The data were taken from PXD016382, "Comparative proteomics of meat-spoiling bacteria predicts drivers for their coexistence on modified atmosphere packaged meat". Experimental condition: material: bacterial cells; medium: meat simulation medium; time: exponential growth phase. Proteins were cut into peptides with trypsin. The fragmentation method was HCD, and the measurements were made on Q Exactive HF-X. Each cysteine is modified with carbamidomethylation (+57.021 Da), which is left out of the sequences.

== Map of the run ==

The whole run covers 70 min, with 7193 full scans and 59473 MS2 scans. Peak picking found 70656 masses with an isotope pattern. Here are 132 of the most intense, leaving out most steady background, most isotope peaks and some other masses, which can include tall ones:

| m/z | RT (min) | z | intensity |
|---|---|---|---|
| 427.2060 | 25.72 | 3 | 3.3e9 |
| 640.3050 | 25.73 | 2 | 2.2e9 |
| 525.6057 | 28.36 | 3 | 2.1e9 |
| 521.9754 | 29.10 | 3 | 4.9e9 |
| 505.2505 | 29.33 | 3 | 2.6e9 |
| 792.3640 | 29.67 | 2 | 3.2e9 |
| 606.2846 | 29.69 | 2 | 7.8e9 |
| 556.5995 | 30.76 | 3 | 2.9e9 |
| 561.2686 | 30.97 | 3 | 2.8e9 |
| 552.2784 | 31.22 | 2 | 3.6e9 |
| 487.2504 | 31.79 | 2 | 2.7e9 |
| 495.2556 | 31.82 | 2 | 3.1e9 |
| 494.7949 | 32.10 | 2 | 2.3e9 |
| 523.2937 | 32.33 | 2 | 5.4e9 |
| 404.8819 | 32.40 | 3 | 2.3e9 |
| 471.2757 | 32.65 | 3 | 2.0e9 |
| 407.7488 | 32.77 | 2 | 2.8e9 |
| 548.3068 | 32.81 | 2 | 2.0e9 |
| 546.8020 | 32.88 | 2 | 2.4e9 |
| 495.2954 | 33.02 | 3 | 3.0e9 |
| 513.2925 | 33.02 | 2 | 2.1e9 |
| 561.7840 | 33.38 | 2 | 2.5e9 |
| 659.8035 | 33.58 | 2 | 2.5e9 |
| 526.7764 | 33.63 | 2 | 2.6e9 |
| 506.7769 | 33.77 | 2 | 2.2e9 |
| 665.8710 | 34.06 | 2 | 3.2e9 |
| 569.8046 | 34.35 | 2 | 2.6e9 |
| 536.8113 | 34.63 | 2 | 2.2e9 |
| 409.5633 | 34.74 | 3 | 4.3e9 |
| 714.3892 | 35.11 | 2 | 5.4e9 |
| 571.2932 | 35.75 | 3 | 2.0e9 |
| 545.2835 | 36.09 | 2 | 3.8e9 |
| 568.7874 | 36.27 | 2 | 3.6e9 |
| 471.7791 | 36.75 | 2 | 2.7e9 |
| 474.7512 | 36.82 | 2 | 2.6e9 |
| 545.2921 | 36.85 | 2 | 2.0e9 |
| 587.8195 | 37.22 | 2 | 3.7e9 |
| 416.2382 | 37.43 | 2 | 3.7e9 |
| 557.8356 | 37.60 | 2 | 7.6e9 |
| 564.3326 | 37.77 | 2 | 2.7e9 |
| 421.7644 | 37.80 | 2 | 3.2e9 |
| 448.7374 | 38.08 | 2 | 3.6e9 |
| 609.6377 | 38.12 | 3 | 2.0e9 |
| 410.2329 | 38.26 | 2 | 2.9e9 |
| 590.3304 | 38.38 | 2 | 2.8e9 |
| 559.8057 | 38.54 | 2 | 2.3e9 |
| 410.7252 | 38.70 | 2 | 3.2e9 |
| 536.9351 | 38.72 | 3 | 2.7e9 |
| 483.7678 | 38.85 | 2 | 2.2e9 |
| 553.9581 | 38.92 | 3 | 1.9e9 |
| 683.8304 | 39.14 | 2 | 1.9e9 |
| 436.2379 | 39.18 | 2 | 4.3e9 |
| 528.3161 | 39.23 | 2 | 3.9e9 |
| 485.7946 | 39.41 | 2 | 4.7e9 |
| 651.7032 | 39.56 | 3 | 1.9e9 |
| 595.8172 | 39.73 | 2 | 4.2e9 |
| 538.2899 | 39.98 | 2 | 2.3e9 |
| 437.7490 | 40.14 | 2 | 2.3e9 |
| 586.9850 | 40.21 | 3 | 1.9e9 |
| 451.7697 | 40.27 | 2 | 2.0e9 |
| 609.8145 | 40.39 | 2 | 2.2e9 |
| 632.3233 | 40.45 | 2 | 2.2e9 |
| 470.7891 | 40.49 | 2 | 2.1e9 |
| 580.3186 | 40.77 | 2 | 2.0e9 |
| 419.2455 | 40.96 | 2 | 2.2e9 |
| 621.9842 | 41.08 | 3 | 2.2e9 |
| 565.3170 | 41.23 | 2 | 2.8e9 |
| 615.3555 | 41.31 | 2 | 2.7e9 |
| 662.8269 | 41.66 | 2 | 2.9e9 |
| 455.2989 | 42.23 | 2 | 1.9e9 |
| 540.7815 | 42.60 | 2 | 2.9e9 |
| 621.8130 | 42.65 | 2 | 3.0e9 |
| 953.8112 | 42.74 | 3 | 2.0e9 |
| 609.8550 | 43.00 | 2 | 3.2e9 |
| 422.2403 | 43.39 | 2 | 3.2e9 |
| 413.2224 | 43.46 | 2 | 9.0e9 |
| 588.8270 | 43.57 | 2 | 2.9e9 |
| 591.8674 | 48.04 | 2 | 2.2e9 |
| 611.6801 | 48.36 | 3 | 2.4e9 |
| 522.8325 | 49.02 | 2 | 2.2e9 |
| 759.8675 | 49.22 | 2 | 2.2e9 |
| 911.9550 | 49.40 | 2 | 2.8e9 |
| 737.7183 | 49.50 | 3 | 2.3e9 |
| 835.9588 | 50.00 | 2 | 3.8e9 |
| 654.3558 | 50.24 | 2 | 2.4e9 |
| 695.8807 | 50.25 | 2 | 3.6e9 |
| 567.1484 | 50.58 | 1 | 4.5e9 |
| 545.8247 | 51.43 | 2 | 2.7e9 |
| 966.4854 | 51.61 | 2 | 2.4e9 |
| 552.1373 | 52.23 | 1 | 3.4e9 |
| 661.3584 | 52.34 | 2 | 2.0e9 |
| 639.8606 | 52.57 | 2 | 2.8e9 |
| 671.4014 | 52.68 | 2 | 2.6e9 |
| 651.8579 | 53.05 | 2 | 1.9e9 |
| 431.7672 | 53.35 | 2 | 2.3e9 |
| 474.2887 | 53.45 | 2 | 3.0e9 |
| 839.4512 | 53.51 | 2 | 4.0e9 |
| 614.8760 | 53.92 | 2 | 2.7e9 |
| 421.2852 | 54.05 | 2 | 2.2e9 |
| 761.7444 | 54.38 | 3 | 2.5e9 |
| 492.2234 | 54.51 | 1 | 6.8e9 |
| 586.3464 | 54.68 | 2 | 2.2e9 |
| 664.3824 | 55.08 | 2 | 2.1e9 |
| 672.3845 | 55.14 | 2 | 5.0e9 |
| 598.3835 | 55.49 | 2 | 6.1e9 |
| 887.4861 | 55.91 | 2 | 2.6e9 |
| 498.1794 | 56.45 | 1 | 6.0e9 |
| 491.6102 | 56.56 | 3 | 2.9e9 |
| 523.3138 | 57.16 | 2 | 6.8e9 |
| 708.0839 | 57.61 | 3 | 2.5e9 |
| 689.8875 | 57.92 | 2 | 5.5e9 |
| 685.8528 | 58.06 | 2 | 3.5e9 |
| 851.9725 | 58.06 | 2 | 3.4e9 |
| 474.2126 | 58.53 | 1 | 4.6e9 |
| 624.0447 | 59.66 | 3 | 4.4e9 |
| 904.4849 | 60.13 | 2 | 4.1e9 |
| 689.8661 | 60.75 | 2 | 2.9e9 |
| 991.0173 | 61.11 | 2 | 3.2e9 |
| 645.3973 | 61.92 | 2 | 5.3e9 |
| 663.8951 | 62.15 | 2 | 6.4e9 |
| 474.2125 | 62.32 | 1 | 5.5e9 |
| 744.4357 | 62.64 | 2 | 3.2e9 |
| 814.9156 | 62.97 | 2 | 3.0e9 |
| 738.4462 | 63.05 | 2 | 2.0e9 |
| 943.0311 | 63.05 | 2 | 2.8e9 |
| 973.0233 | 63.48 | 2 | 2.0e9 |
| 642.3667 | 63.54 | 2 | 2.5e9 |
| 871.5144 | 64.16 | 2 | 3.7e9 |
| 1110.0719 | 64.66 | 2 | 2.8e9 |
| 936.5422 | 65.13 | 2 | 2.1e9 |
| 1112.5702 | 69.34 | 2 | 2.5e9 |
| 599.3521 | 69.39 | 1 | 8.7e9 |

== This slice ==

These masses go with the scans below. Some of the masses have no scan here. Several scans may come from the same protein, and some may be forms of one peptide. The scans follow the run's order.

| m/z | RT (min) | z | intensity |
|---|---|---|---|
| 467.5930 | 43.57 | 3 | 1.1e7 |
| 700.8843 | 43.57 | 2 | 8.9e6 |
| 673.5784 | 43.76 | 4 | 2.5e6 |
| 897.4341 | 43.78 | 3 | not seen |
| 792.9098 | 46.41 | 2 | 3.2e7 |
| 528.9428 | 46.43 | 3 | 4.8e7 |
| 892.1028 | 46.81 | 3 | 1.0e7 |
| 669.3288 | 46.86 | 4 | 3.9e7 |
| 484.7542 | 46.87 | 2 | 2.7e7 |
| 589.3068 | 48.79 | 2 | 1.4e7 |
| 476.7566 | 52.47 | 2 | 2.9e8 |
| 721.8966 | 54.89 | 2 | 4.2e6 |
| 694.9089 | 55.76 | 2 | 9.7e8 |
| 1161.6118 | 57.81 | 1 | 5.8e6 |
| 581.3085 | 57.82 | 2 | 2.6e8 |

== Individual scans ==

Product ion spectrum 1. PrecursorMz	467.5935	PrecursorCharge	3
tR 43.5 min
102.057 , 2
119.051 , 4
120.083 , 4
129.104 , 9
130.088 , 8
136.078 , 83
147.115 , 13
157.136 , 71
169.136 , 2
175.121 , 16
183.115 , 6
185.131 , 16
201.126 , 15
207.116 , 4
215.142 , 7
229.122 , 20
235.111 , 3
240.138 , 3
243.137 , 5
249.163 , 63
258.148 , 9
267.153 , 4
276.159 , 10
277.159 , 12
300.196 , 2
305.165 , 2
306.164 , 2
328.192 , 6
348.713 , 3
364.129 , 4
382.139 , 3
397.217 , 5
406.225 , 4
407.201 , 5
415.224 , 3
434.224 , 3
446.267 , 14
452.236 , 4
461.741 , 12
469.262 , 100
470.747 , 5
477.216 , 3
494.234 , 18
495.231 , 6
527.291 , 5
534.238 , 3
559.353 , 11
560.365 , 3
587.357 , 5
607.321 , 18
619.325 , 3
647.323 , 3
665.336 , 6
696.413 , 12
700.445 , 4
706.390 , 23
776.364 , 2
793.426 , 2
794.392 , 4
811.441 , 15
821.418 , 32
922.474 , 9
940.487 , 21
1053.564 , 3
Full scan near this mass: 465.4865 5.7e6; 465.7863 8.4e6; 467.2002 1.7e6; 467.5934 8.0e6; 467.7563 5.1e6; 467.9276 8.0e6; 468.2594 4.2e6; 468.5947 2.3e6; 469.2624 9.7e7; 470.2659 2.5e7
Ranked matches:
- ALYIEN[+0.9840]HLGIEK - 0.99
Peak annotations:
m/z 147.12: y1
m/z 276.16: y2
m/z 446.27: y4
m/z 559.35: y5
m/z 696.41: y6
m/z 348.71: y6 2+
m/z 811.44: y7
m/z 406.23: y7 2+
m/z 940.49: y8
m/z 470.75: y8 2+
m/z 1053.56: y9
m/z 527.29: y9 2+
m/z 185.13: b2
m/z 129.10: y1-H2O
m/z 130.09: y1-NH3
m/z 258.15: y2-H2O
m/z 793.43: y7-H2O
m/z 397.22: y7-H2O 2+
m/z 922.47: y8-H2O
m/z 461.74: y8-H2O 2+
m/z 157.14: a2
m/z 215.14: internal-IE-CO
m/z 243.14: internal-IE
m/z 249.16: internal-LY-CO
m/z 277.16: internal-LY
m/z 364.13: internal-EN[+0.9840]H-H2O
m/z 382.14: internal-EN[+0.9840]H
m/z 102.06: immonium E
m/z 136.08: immonium Y

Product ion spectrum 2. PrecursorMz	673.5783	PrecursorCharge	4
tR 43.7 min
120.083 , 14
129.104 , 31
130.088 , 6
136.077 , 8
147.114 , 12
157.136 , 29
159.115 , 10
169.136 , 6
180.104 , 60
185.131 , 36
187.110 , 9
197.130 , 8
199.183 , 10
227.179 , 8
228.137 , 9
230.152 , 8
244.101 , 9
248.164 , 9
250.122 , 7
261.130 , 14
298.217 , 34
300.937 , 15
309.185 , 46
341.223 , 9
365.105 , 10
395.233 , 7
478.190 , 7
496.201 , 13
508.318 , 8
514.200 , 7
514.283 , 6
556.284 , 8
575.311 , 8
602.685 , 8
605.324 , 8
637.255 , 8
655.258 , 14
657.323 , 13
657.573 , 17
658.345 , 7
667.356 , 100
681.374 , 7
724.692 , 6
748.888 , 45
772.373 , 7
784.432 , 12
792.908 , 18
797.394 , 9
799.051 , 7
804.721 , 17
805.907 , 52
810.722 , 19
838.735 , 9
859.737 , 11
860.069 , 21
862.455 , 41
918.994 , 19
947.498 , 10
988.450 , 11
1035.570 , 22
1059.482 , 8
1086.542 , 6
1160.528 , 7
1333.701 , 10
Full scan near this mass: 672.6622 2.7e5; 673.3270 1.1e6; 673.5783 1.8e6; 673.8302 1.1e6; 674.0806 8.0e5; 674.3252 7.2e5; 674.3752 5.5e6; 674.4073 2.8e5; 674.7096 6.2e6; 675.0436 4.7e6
Ranked matches:
- LM[+15.9949]EENEDTKNLSNEDKFELFTK picked at isotope +1 - 0.98
Peak annotations:
m/z 147.11: y1
m/z 248.16: y2
m/z 395.23: y3
m/z 508.32: y4
m/z 784.43: y6
m/z 514.28: y8 2+
m/z 792.91: y13 2+
m/z 605.32: y15 3+
m/z 1086.54: y18 2+
m/z 724.69: y18 3+
m/z 810.72: y20 3+
m/z 859.74: y21 3+
m/z 261.13: b2
m/z 129.10: y1-H2O
m/z 130.09: y1-NH3
m/z 230.15: y2-H2O
m/z 197.13: b2-CH4SO
m/z 657.32: p-CH4SO 4+
m/z 120.08: immonium F
m/z 657.57: p-CH4SO 4+ isotope
m/z 860.07: y21 3+ isotope

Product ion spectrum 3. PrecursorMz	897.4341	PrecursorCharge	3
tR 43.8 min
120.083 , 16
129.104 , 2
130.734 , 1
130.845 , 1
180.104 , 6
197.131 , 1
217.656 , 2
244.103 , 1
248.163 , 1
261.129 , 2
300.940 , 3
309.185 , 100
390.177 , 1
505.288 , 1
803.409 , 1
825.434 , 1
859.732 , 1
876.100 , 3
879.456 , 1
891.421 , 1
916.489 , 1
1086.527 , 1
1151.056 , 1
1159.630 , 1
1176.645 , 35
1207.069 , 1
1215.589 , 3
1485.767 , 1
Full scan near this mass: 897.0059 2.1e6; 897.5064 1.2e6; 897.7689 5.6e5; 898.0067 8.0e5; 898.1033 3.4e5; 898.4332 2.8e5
Ranked matches:
- LM[+15.9949]EENEDTKNLSNEDKFELFTK - 0.60
Peak annotations:
m/z 248.16: y2
m/z 1086.53: y18 2+
m/z 1151.06: y19 2+
m/z 1215.59: y20 2+
m/z 859.73: y21 3+
m/z 261.13: b2
m/z 390.18: b3
m/z 129.10: y1-H2O
m/z 1207.07: y20-NH3 2+
m/z 197.13: b2-CH4SO
m/z 876.10: p-CH4SO 3+
m/z 891.42: p-H2O 3+
m/z 120.08: immonium F

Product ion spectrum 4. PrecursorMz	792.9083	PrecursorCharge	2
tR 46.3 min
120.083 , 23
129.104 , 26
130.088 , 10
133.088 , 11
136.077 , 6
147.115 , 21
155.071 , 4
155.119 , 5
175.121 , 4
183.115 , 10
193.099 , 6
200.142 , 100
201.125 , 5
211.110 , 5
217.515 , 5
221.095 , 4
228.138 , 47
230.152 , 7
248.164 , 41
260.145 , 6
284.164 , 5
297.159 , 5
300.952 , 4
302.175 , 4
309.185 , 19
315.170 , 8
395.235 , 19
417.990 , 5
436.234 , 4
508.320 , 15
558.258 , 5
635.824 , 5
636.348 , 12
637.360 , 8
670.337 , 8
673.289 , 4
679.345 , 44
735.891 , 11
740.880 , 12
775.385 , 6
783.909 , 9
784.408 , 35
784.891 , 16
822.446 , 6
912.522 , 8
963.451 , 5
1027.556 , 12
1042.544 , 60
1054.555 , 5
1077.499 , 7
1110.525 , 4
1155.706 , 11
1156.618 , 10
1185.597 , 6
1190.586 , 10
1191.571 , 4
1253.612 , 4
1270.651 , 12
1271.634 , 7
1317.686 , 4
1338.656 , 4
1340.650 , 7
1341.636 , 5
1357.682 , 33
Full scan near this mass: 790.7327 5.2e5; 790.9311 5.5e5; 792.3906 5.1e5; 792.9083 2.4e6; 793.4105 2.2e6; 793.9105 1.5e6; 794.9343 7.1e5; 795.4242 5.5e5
Ranked matches:
- NLSNEDKFELFTK - 0.99
Peak annotations:
m/z 147.12: y1
m/z 248.16: y2
m/z 395.24: y3
m/z 508.32: y4
m/z 637.36: y5
m/z 912.52: y7
m/z 1027.56: y8
m/z 1270.65: y10
m/z 635.82: y10 2+
m/z 1357.68: y11
m/z 679.35: y11 2+
m/z 735.89: y12 2+
m/z 228.14: b2
m/z 315.17: b3
m/z 558.26: b5
m/z 673.29: b6
m/z 1077.50: b9
m/z 1190.59: b10
m/z 129.10: y1-H2O
m/z 130.09: y1-NH3
m/z 230.15: y2-H2O
m/z 1253.61: y10-NH3
m/z 1340.65: y11-NH3
m/z 670.34: y11-H2O 2+
m/z 211.11: b2-NH3
m/z 297.16: b3-H2O
m/z 200.14: a2
m/z 783.91: p-H2O 2+
m/z 183.12: internal-LS-H2O
m/z 201.13: internal-LS
m/z 120.08: immonium F

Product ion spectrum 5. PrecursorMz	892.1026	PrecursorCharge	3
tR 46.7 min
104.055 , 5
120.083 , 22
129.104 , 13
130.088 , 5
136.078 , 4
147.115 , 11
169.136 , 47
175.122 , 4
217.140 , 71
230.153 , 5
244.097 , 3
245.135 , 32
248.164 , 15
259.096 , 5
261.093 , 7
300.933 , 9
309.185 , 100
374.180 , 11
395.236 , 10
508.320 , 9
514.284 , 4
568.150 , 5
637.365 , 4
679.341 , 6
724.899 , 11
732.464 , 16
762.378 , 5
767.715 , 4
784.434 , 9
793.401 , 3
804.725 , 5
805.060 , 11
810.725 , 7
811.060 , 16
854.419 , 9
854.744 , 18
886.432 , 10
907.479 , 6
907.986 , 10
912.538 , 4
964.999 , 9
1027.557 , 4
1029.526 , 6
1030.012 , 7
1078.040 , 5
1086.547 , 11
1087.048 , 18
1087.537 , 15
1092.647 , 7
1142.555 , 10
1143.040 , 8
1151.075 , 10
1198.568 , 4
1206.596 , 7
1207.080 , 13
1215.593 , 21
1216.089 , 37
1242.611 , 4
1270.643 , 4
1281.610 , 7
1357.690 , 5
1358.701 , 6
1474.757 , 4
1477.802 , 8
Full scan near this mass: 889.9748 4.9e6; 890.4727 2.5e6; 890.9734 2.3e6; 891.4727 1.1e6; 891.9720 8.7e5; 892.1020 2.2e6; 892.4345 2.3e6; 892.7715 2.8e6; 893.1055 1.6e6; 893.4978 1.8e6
Compared with scan 4, this peptide measures about 1089.48 Da heavier. Recurring here: that scan's y3, y4, y5, y7, y8, y10, y11 and y11 2+.
Ranked matches:
- LMEENEDTKNLSNEDKFELFTK - 0.99
Peak annotations:
m/z 147.12: y1
m/z 248.16: y2
m/z 395.24: y3
m/z 508.32: y4
m/z 637.37: y5
m/z 784.43: y6
m/z 912.54: y7
m/z 1027.56: y8
m/z 514.28: y8 2+
m/z 1270.64: y10
m/z 1357.69: y11
m/z 679.34: y11 2+
m/z 907.48: y15 2+
m/z 965.00: y16 2+
m/z 1029.53: y17 2+
m/z 1086.55: y18 2+
m/z 1151.08: y19 2+
m/z 767.72: y19 3+
m/z 1215.59: y20 2+
m/z 810.73: y20 3+
m/z 245.14: b2
m/z 374.18: b3
m/z 129.10: y1-H2O
m/z 130.09: y1-NH3
m/z 230.15: y2-H2O
m/z 1078.04: y18-NH3 2+
m/z 1142.56: y19-NH3 2+
m/z 1206.60: y20-H2O 2+
m/z 1207.08: y20-NH3 2+
m/z 217.14: a2
m/z 886.43: p-NH3 3+
m/z 244.10: internal-EN
m/z 259.10: internal-EE
m/z 261.09: internal-ME
m/z 104.06: immonium M
m/z 120.08: immonium F
m/z 811.06: y20 3+ isotope
m/z 907.99: y15 2+ isotope
m/z 1087.05: y18 2+ isotope
m/z 1216.09: y20 2+ isotope
m/z 1358.70: y11 isotope

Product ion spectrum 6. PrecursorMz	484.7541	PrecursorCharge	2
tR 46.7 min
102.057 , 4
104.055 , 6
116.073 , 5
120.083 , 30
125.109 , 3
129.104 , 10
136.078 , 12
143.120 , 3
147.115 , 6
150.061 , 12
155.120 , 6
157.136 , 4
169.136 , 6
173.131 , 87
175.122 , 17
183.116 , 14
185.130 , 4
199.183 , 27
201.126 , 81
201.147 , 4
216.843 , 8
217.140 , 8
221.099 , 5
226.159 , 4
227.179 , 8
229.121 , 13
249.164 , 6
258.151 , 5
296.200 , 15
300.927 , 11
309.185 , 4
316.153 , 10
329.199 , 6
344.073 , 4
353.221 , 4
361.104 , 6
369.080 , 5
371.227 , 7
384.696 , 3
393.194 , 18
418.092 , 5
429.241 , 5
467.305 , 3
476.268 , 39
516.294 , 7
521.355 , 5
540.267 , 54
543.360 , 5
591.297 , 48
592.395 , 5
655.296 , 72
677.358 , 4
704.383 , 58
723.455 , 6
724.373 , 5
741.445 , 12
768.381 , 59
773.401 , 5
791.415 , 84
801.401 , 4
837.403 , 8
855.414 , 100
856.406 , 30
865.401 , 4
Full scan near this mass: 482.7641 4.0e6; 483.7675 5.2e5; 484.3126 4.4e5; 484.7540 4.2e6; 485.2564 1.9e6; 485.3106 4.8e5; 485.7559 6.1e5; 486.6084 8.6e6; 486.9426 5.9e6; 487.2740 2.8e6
Ranked matches:
- ISLDFAM[+15.9949]R - 0.99
Peak annotations:
m/z 175.12: y1
m/z 393.19: y3
m/z 540.27: y4
m/z 655.30: y5
m/z 768.38: y6
m/z 384.70: y6 2+
m/z 855.41: y7
m/z 201.13: b2
m/z 429.24: b4
m/z 329.20: y3-CH4SO
m/z 476.27: y4-CH4SO
m/z 591.30: y5-CH4SO
m/z 704.38: y6-CH4SO
m/z 791.42: y7-CH4SO
m/z 837.40: y7-H2O
m/z 183.12: b2-H2O
m/z 296.20: b3-H2O
m/z 173.13: a2
m/z 229.12: internal-LD
m/z 316.15: internal-SLD
m/z 104.06: immonium M
m/z 120.08: immonium F

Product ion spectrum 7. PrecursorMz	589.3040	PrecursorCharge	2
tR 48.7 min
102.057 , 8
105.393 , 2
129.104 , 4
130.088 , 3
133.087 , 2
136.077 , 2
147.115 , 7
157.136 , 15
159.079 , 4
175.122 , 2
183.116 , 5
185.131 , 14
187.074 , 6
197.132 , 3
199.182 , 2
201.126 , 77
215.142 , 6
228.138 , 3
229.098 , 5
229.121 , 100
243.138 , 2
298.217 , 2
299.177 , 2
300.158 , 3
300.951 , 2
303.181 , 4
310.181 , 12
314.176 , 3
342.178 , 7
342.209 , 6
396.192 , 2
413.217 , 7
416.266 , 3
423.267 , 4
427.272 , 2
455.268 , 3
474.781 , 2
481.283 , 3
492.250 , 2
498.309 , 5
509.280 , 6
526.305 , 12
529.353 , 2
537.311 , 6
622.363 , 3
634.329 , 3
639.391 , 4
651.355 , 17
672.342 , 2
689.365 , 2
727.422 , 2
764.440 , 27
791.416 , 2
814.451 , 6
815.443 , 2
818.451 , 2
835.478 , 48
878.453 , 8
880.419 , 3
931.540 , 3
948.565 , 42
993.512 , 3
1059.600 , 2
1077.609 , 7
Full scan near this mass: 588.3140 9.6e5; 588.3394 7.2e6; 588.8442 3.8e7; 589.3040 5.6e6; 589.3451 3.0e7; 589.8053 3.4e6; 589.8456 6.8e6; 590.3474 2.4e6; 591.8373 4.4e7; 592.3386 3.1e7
Ranked matches:
- DALSDM[+15.9949]ILGAR - 0.90
Peak annotations:
m/z 175.12: y1
m/z 303.18: y3
m/z 416.27: y4
m/z 529.35: y5
m/z 791.42: y7
m/z 878.45: y8
m/z 187.07: b2
m/z 300.16: b3
m/z 727.42: y7-CH4SO
m/z 814.45: y8-CH4SO
m/z 159.08: a2
Probably mixed in: VEIALNNIYK (2+), giving y1 147.12, b2 229.12, y2 310.18, b3 342.21, y3 423.27, y4 537.31, y5 651.36, y6 764.44, y7 835.48, y8 948.57, y9 1077.61

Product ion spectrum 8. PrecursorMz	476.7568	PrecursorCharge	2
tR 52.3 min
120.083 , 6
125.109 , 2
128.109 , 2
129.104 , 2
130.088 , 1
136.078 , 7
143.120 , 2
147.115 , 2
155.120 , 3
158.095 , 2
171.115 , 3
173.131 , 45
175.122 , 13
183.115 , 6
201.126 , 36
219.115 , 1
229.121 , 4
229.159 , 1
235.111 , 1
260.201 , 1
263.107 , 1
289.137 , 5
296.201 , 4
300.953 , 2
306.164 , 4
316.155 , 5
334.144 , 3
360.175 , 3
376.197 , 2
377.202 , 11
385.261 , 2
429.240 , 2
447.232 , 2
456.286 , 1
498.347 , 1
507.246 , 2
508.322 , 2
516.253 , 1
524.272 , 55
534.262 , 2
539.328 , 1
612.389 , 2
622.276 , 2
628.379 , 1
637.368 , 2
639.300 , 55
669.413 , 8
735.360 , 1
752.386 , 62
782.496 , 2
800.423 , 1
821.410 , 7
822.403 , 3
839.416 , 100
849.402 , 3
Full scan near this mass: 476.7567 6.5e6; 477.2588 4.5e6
Compared with scan 6, the neutral mass is about 15.99 Da lighter. Recurring here: scan 6's b2, b4 and y1. Moved by the same mass: that scan's y3 to 377.20, y4 to 524.27, y5 to 639.30, y6 to 752.39, y7 to 839.42.
Ranked matches:
- ISLDFAMR - 0.99
Peak annotations:
m/z 175.12: y1
m/z 306.16: y2
m/z 377.20: y3
m/z 524.27: y4
m/z 639.30: y5
m/z 752.39: y6
m/z 839.42: y7
m/z 201.13: b2
m/z 429.24: b4
m/z 158.10: y1-NH3
m/z 289.14: y2-NH3
m/z 360.18: y3-NH3
m/z 507.25: y4-NH3
m/z 622.28: y5-NH3
m/z 735.36: y6-NH3
m/z 821.41: y7-H2O
m/z 183.12: b2-H2O
m/z 296.20: b3-H2O
m/z 173.13: a2
m/z 219.12: internal-FA
m/z 229.12: internal-LD
m/z 235.11: internal-DF-CO
m/z 263.11: internal-DF
m/z 316.16: internal-SLD
m/z 334.14: internal-DFA
m/z 447.23: internal-LDFA
m/z 120.08: immonium F

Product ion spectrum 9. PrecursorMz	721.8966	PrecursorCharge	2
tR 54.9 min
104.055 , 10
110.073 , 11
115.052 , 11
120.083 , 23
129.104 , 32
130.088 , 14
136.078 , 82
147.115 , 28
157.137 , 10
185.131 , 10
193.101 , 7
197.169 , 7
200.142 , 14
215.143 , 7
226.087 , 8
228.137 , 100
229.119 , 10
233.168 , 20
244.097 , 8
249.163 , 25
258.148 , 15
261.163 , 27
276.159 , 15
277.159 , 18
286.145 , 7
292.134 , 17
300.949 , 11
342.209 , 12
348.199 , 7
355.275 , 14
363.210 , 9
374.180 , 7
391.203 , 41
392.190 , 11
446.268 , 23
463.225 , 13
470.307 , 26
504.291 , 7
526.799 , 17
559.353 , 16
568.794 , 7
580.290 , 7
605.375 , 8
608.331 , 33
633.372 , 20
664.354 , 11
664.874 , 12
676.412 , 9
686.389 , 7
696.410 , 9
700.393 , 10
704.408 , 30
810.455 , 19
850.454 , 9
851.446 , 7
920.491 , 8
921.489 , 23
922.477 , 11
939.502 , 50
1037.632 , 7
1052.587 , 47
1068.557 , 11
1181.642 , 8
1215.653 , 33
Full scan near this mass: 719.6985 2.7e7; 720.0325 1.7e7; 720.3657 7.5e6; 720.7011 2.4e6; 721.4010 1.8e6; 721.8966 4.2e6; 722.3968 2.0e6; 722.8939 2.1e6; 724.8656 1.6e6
Against scan 1, this peptide measures about 42.02 Da heavier. Recurring here: scan 1's y1, y2, y4, y5 and y6.
Ranked matches:
- [+43.0058]-ALYIENHLGIEK - 0.90
Peak annotations:
m/z 147.12: y1
m/z 276.16: y2
m/z 446.27: y4
m/z 559.35: y5
m/z 696.41: y6
m/z 810.46: y7
m/z 939.50: y8
m/z 1052.59: y9
m/z 526.80: y9 2+
m/z 1215.65: y10
m/z 608.33: y10 2+
m/z 664.87: y11 2+
m/z 115.05: b1
m/z 228.14: b2
m/z 391.20: b3
m/z 504.29: b4
m/z 129.10: y1-H2O
m/z 130.09: y1-NH3
m/z 258.15: y2-H2O
m/z 921.49: y8-H2O
m/z 922.48: y8-NH3
m/z 200.14: a2
m/z 363.21: a3
m/z 226.09: internal-EN-H2O
m/z 244.10: internal-EN
m/z 249.16: internal-LY-CO
m/z 277.16: internal-LY
m/z 110.07: immonium H
m/z 136.08: immonium Y

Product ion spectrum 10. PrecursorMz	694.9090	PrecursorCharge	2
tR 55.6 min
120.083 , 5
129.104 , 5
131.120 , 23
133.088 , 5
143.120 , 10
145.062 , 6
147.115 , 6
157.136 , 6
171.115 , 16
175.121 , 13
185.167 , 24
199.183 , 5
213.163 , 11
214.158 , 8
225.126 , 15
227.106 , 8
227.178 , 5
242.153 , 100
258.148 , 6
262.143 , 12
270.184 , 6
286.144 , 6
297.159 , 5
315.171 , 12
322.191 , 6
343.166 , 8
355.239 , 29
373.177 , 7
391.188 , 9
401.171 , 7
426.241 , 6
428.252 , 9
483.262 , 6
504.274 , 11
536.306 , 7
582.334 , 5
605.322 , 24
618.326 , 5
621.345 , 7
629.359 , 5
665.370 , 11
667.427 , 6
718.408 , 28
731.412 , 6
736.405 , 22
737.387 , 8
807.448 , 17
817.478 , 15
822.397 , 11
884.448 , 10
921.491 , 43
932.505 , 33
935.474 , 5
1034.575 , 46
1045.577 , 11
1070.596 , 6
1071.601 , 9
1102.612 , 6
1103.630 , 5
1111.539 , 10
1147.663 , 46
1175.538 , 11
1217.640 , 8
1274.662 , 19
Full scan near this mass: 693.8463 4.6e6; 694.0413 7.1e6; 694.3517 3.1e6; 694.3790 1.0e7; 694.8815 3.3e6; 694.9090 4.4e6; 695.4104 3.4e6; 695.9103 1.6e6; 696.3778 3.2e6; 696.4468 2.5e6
Ranked matches:
- LQILNAAYEVVR - 0.99
Peak annotations:
m/z 175.12: y1
m/z 665.37: y5
m/z 736.41: y6
m/z 807.45: y7
m/z 921.49: y8
m/z 1034.58: y9
m/z 1147.66: y10
m/z 242.15: b2
m/z 355.24: b3
m/z 629.36: y11-H2O 2+
m/z 225.13: b2-NH3
m/z 214.16: a2
m/z 199.18: internal-IL-CO
m/z 227.18: internal-IL

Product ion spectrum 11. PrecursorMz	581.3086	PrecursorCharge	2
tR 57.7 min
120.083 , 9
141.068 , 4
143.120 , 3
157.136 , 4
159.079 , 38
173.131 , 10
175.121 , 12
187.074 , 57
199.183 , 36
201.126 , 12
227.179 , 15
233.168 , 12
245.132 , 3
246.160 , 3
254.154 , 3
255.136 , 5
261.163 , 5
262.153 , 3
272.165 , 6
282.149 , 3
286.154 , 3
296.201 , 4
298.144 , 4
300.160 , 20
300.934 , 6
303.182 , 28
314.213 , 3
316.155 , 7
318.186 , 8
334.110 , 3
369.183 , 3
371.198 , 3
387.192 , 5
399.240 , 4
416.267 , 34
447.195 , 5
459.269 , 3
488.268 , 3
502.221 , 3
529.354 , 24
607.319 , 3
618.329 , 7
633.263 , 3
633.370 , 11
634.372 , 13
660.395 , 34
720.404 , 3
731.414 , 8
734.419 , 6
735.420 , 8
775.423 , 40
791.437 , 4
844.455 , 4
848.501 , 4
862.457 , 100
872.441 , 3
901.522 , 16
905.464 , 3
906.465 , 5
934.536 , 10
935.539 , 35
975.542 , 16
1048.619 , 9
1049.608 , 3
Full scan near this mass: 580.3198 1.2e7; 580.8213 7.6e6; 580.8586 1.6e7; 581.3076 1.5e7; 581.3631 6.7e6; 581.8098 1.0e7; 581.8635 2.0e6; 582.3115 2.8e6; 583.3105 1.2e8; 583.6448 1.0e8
Relative to scan 7, this peptide measures about 15.99 Da lighter. Shared peaks include scan 7's b2, b3, y1, y3, y4 and y5. Shifted by that mass: scan 7's y7 to 775.42, y8 to 862.46.
Ranked matches:
- DALSDMILGAR - 0.99
Peak annotations:
m/z 175.12: y1
m/z 246.16: y2
m/z 303.18: y3
m/z 416.27: y4
m/z 529.35: y5
m/z 660.40: y6
m/z 775.42: y7
m/z 862.46: y8
m/z 975.54: y9
m/z 187.07: b2
m/z 300.16: b3
m/z 387.19: b4
m/z 502.22: b5
m/z 633.26: b6
m/z 286.15: y3-NH3
m/z 399.24: y4-NH3
m/z 282.15: b3-H2O
m/z 369.18: b4-H2O
m/z 159.08: a2
m/z 272.17: a3
m/z 173.13: internal-LS-CO
m/z 199.18: internal-IL-CO
m/z 201.13: internal-LS
m/z 227.18: internal-IL
m/z 298.14: internal-LSD-H2O
m/z 316.16: internal-LSD
m/z 334.11: internal-SDM
m/z 447.20: internal-LSDM
Probably mixed in: LFGLINIESR (2+), giving b2 261.16, y2 262.15, b3 318.19, y5 618.33, y6 731.41, y8 901.52

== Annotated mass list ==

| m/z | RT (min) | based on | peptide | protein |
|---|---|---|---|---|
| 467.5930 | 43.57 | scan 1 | ALYIEN[+0.9840]HLGIEK | TetR/AcrR family transcriptional regulator (A0A2R7ZYW9) |
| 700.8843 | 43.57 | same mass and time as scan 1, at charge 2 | ALYIEN[+0.9840]HLGIEK | TetR/AcrR family transcriptional regulator (A0A2R7ZYW9) |
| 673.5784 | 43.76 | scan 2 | LM[+15.9949]EENEDTKNLSNEDKFELFTK picked at isotope +1 | TetR/AcrR family transcriptional regulator (A0A2R7ZYW9) |
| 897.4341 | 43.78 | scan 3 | LM[+15.9949]EENEDTKNLSNEDKFELFTK (uncertain) | TetR/AcrR family transcriptional regulator (A0A2R7ZYW9), if the peptide is right |
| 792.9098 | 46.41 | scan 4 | NLSNEDKFELFTK | TetR/AcrR family transcriptional regulator (A0A2R7ZYW9) |
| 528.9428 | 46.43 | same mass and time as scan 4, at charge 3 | NLSNEDKFELFTK | TetR/AcrR family transcriptional regulator (A0A2R7ZYW9) |
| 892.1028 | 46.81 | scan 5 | LMEENEDTKNLSNEDKFELFTK | TetR/AcrR family transcriptional regulator (A0A2R7ZYW9) |
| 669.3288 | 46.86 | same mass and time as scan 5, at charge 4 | LMEENEDTKNLSNEDKFELFTK | TetR/AcrR family transcriptional regulator (A0A2R7ZYW9) |
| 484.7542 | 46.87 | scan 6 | ISLDFAM[+15.9949]R | TetR/AcrR family transcriptional regulator (A0A2R7ZYW9) |
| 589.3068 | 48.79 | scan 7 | DALSDM[+15.9949]ILGAR | TetR/AcrR family transcriptional regulator (A0A2R7ZYW9) |
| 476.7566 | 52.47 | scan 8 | ISLDFAMR | TetR/AcrR family transcriptional regulator (A0A2R7ZYW9) |
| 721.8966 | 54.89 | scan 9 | [+43.0058]-ALYIENHLGIEK | TetR/AcrR family transcriptional regulator (A0A2R7ZYW9) |
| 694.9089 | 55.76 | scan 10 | LQILNAAYEVVR | TetR/AcrR family transcriptional regulator (A0A2R7ZYW9) |
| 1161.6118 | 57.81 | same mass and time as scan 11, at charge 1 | DALSDMILGAR | TetR/AcrR family transcriptional regulator (A0A2R7ZYW9) |
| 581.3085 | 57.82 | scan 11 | DALSDMILGAR | TetR/AcrR family transcriptional regulator (A0A2R7ZYW9) |

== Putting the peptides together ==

- Scans 1, 2, 4, 5, 6, 7, 8, 9, 10 and 11: 6 peptides of TetR/AcrR family transcriptional regulator (CKN69_01895, A0A2R7ZYW9). These scans cover residues 10-21, 100-111, 115-144 and 174-184 of its 187 residues. Scan 3 may belong here too.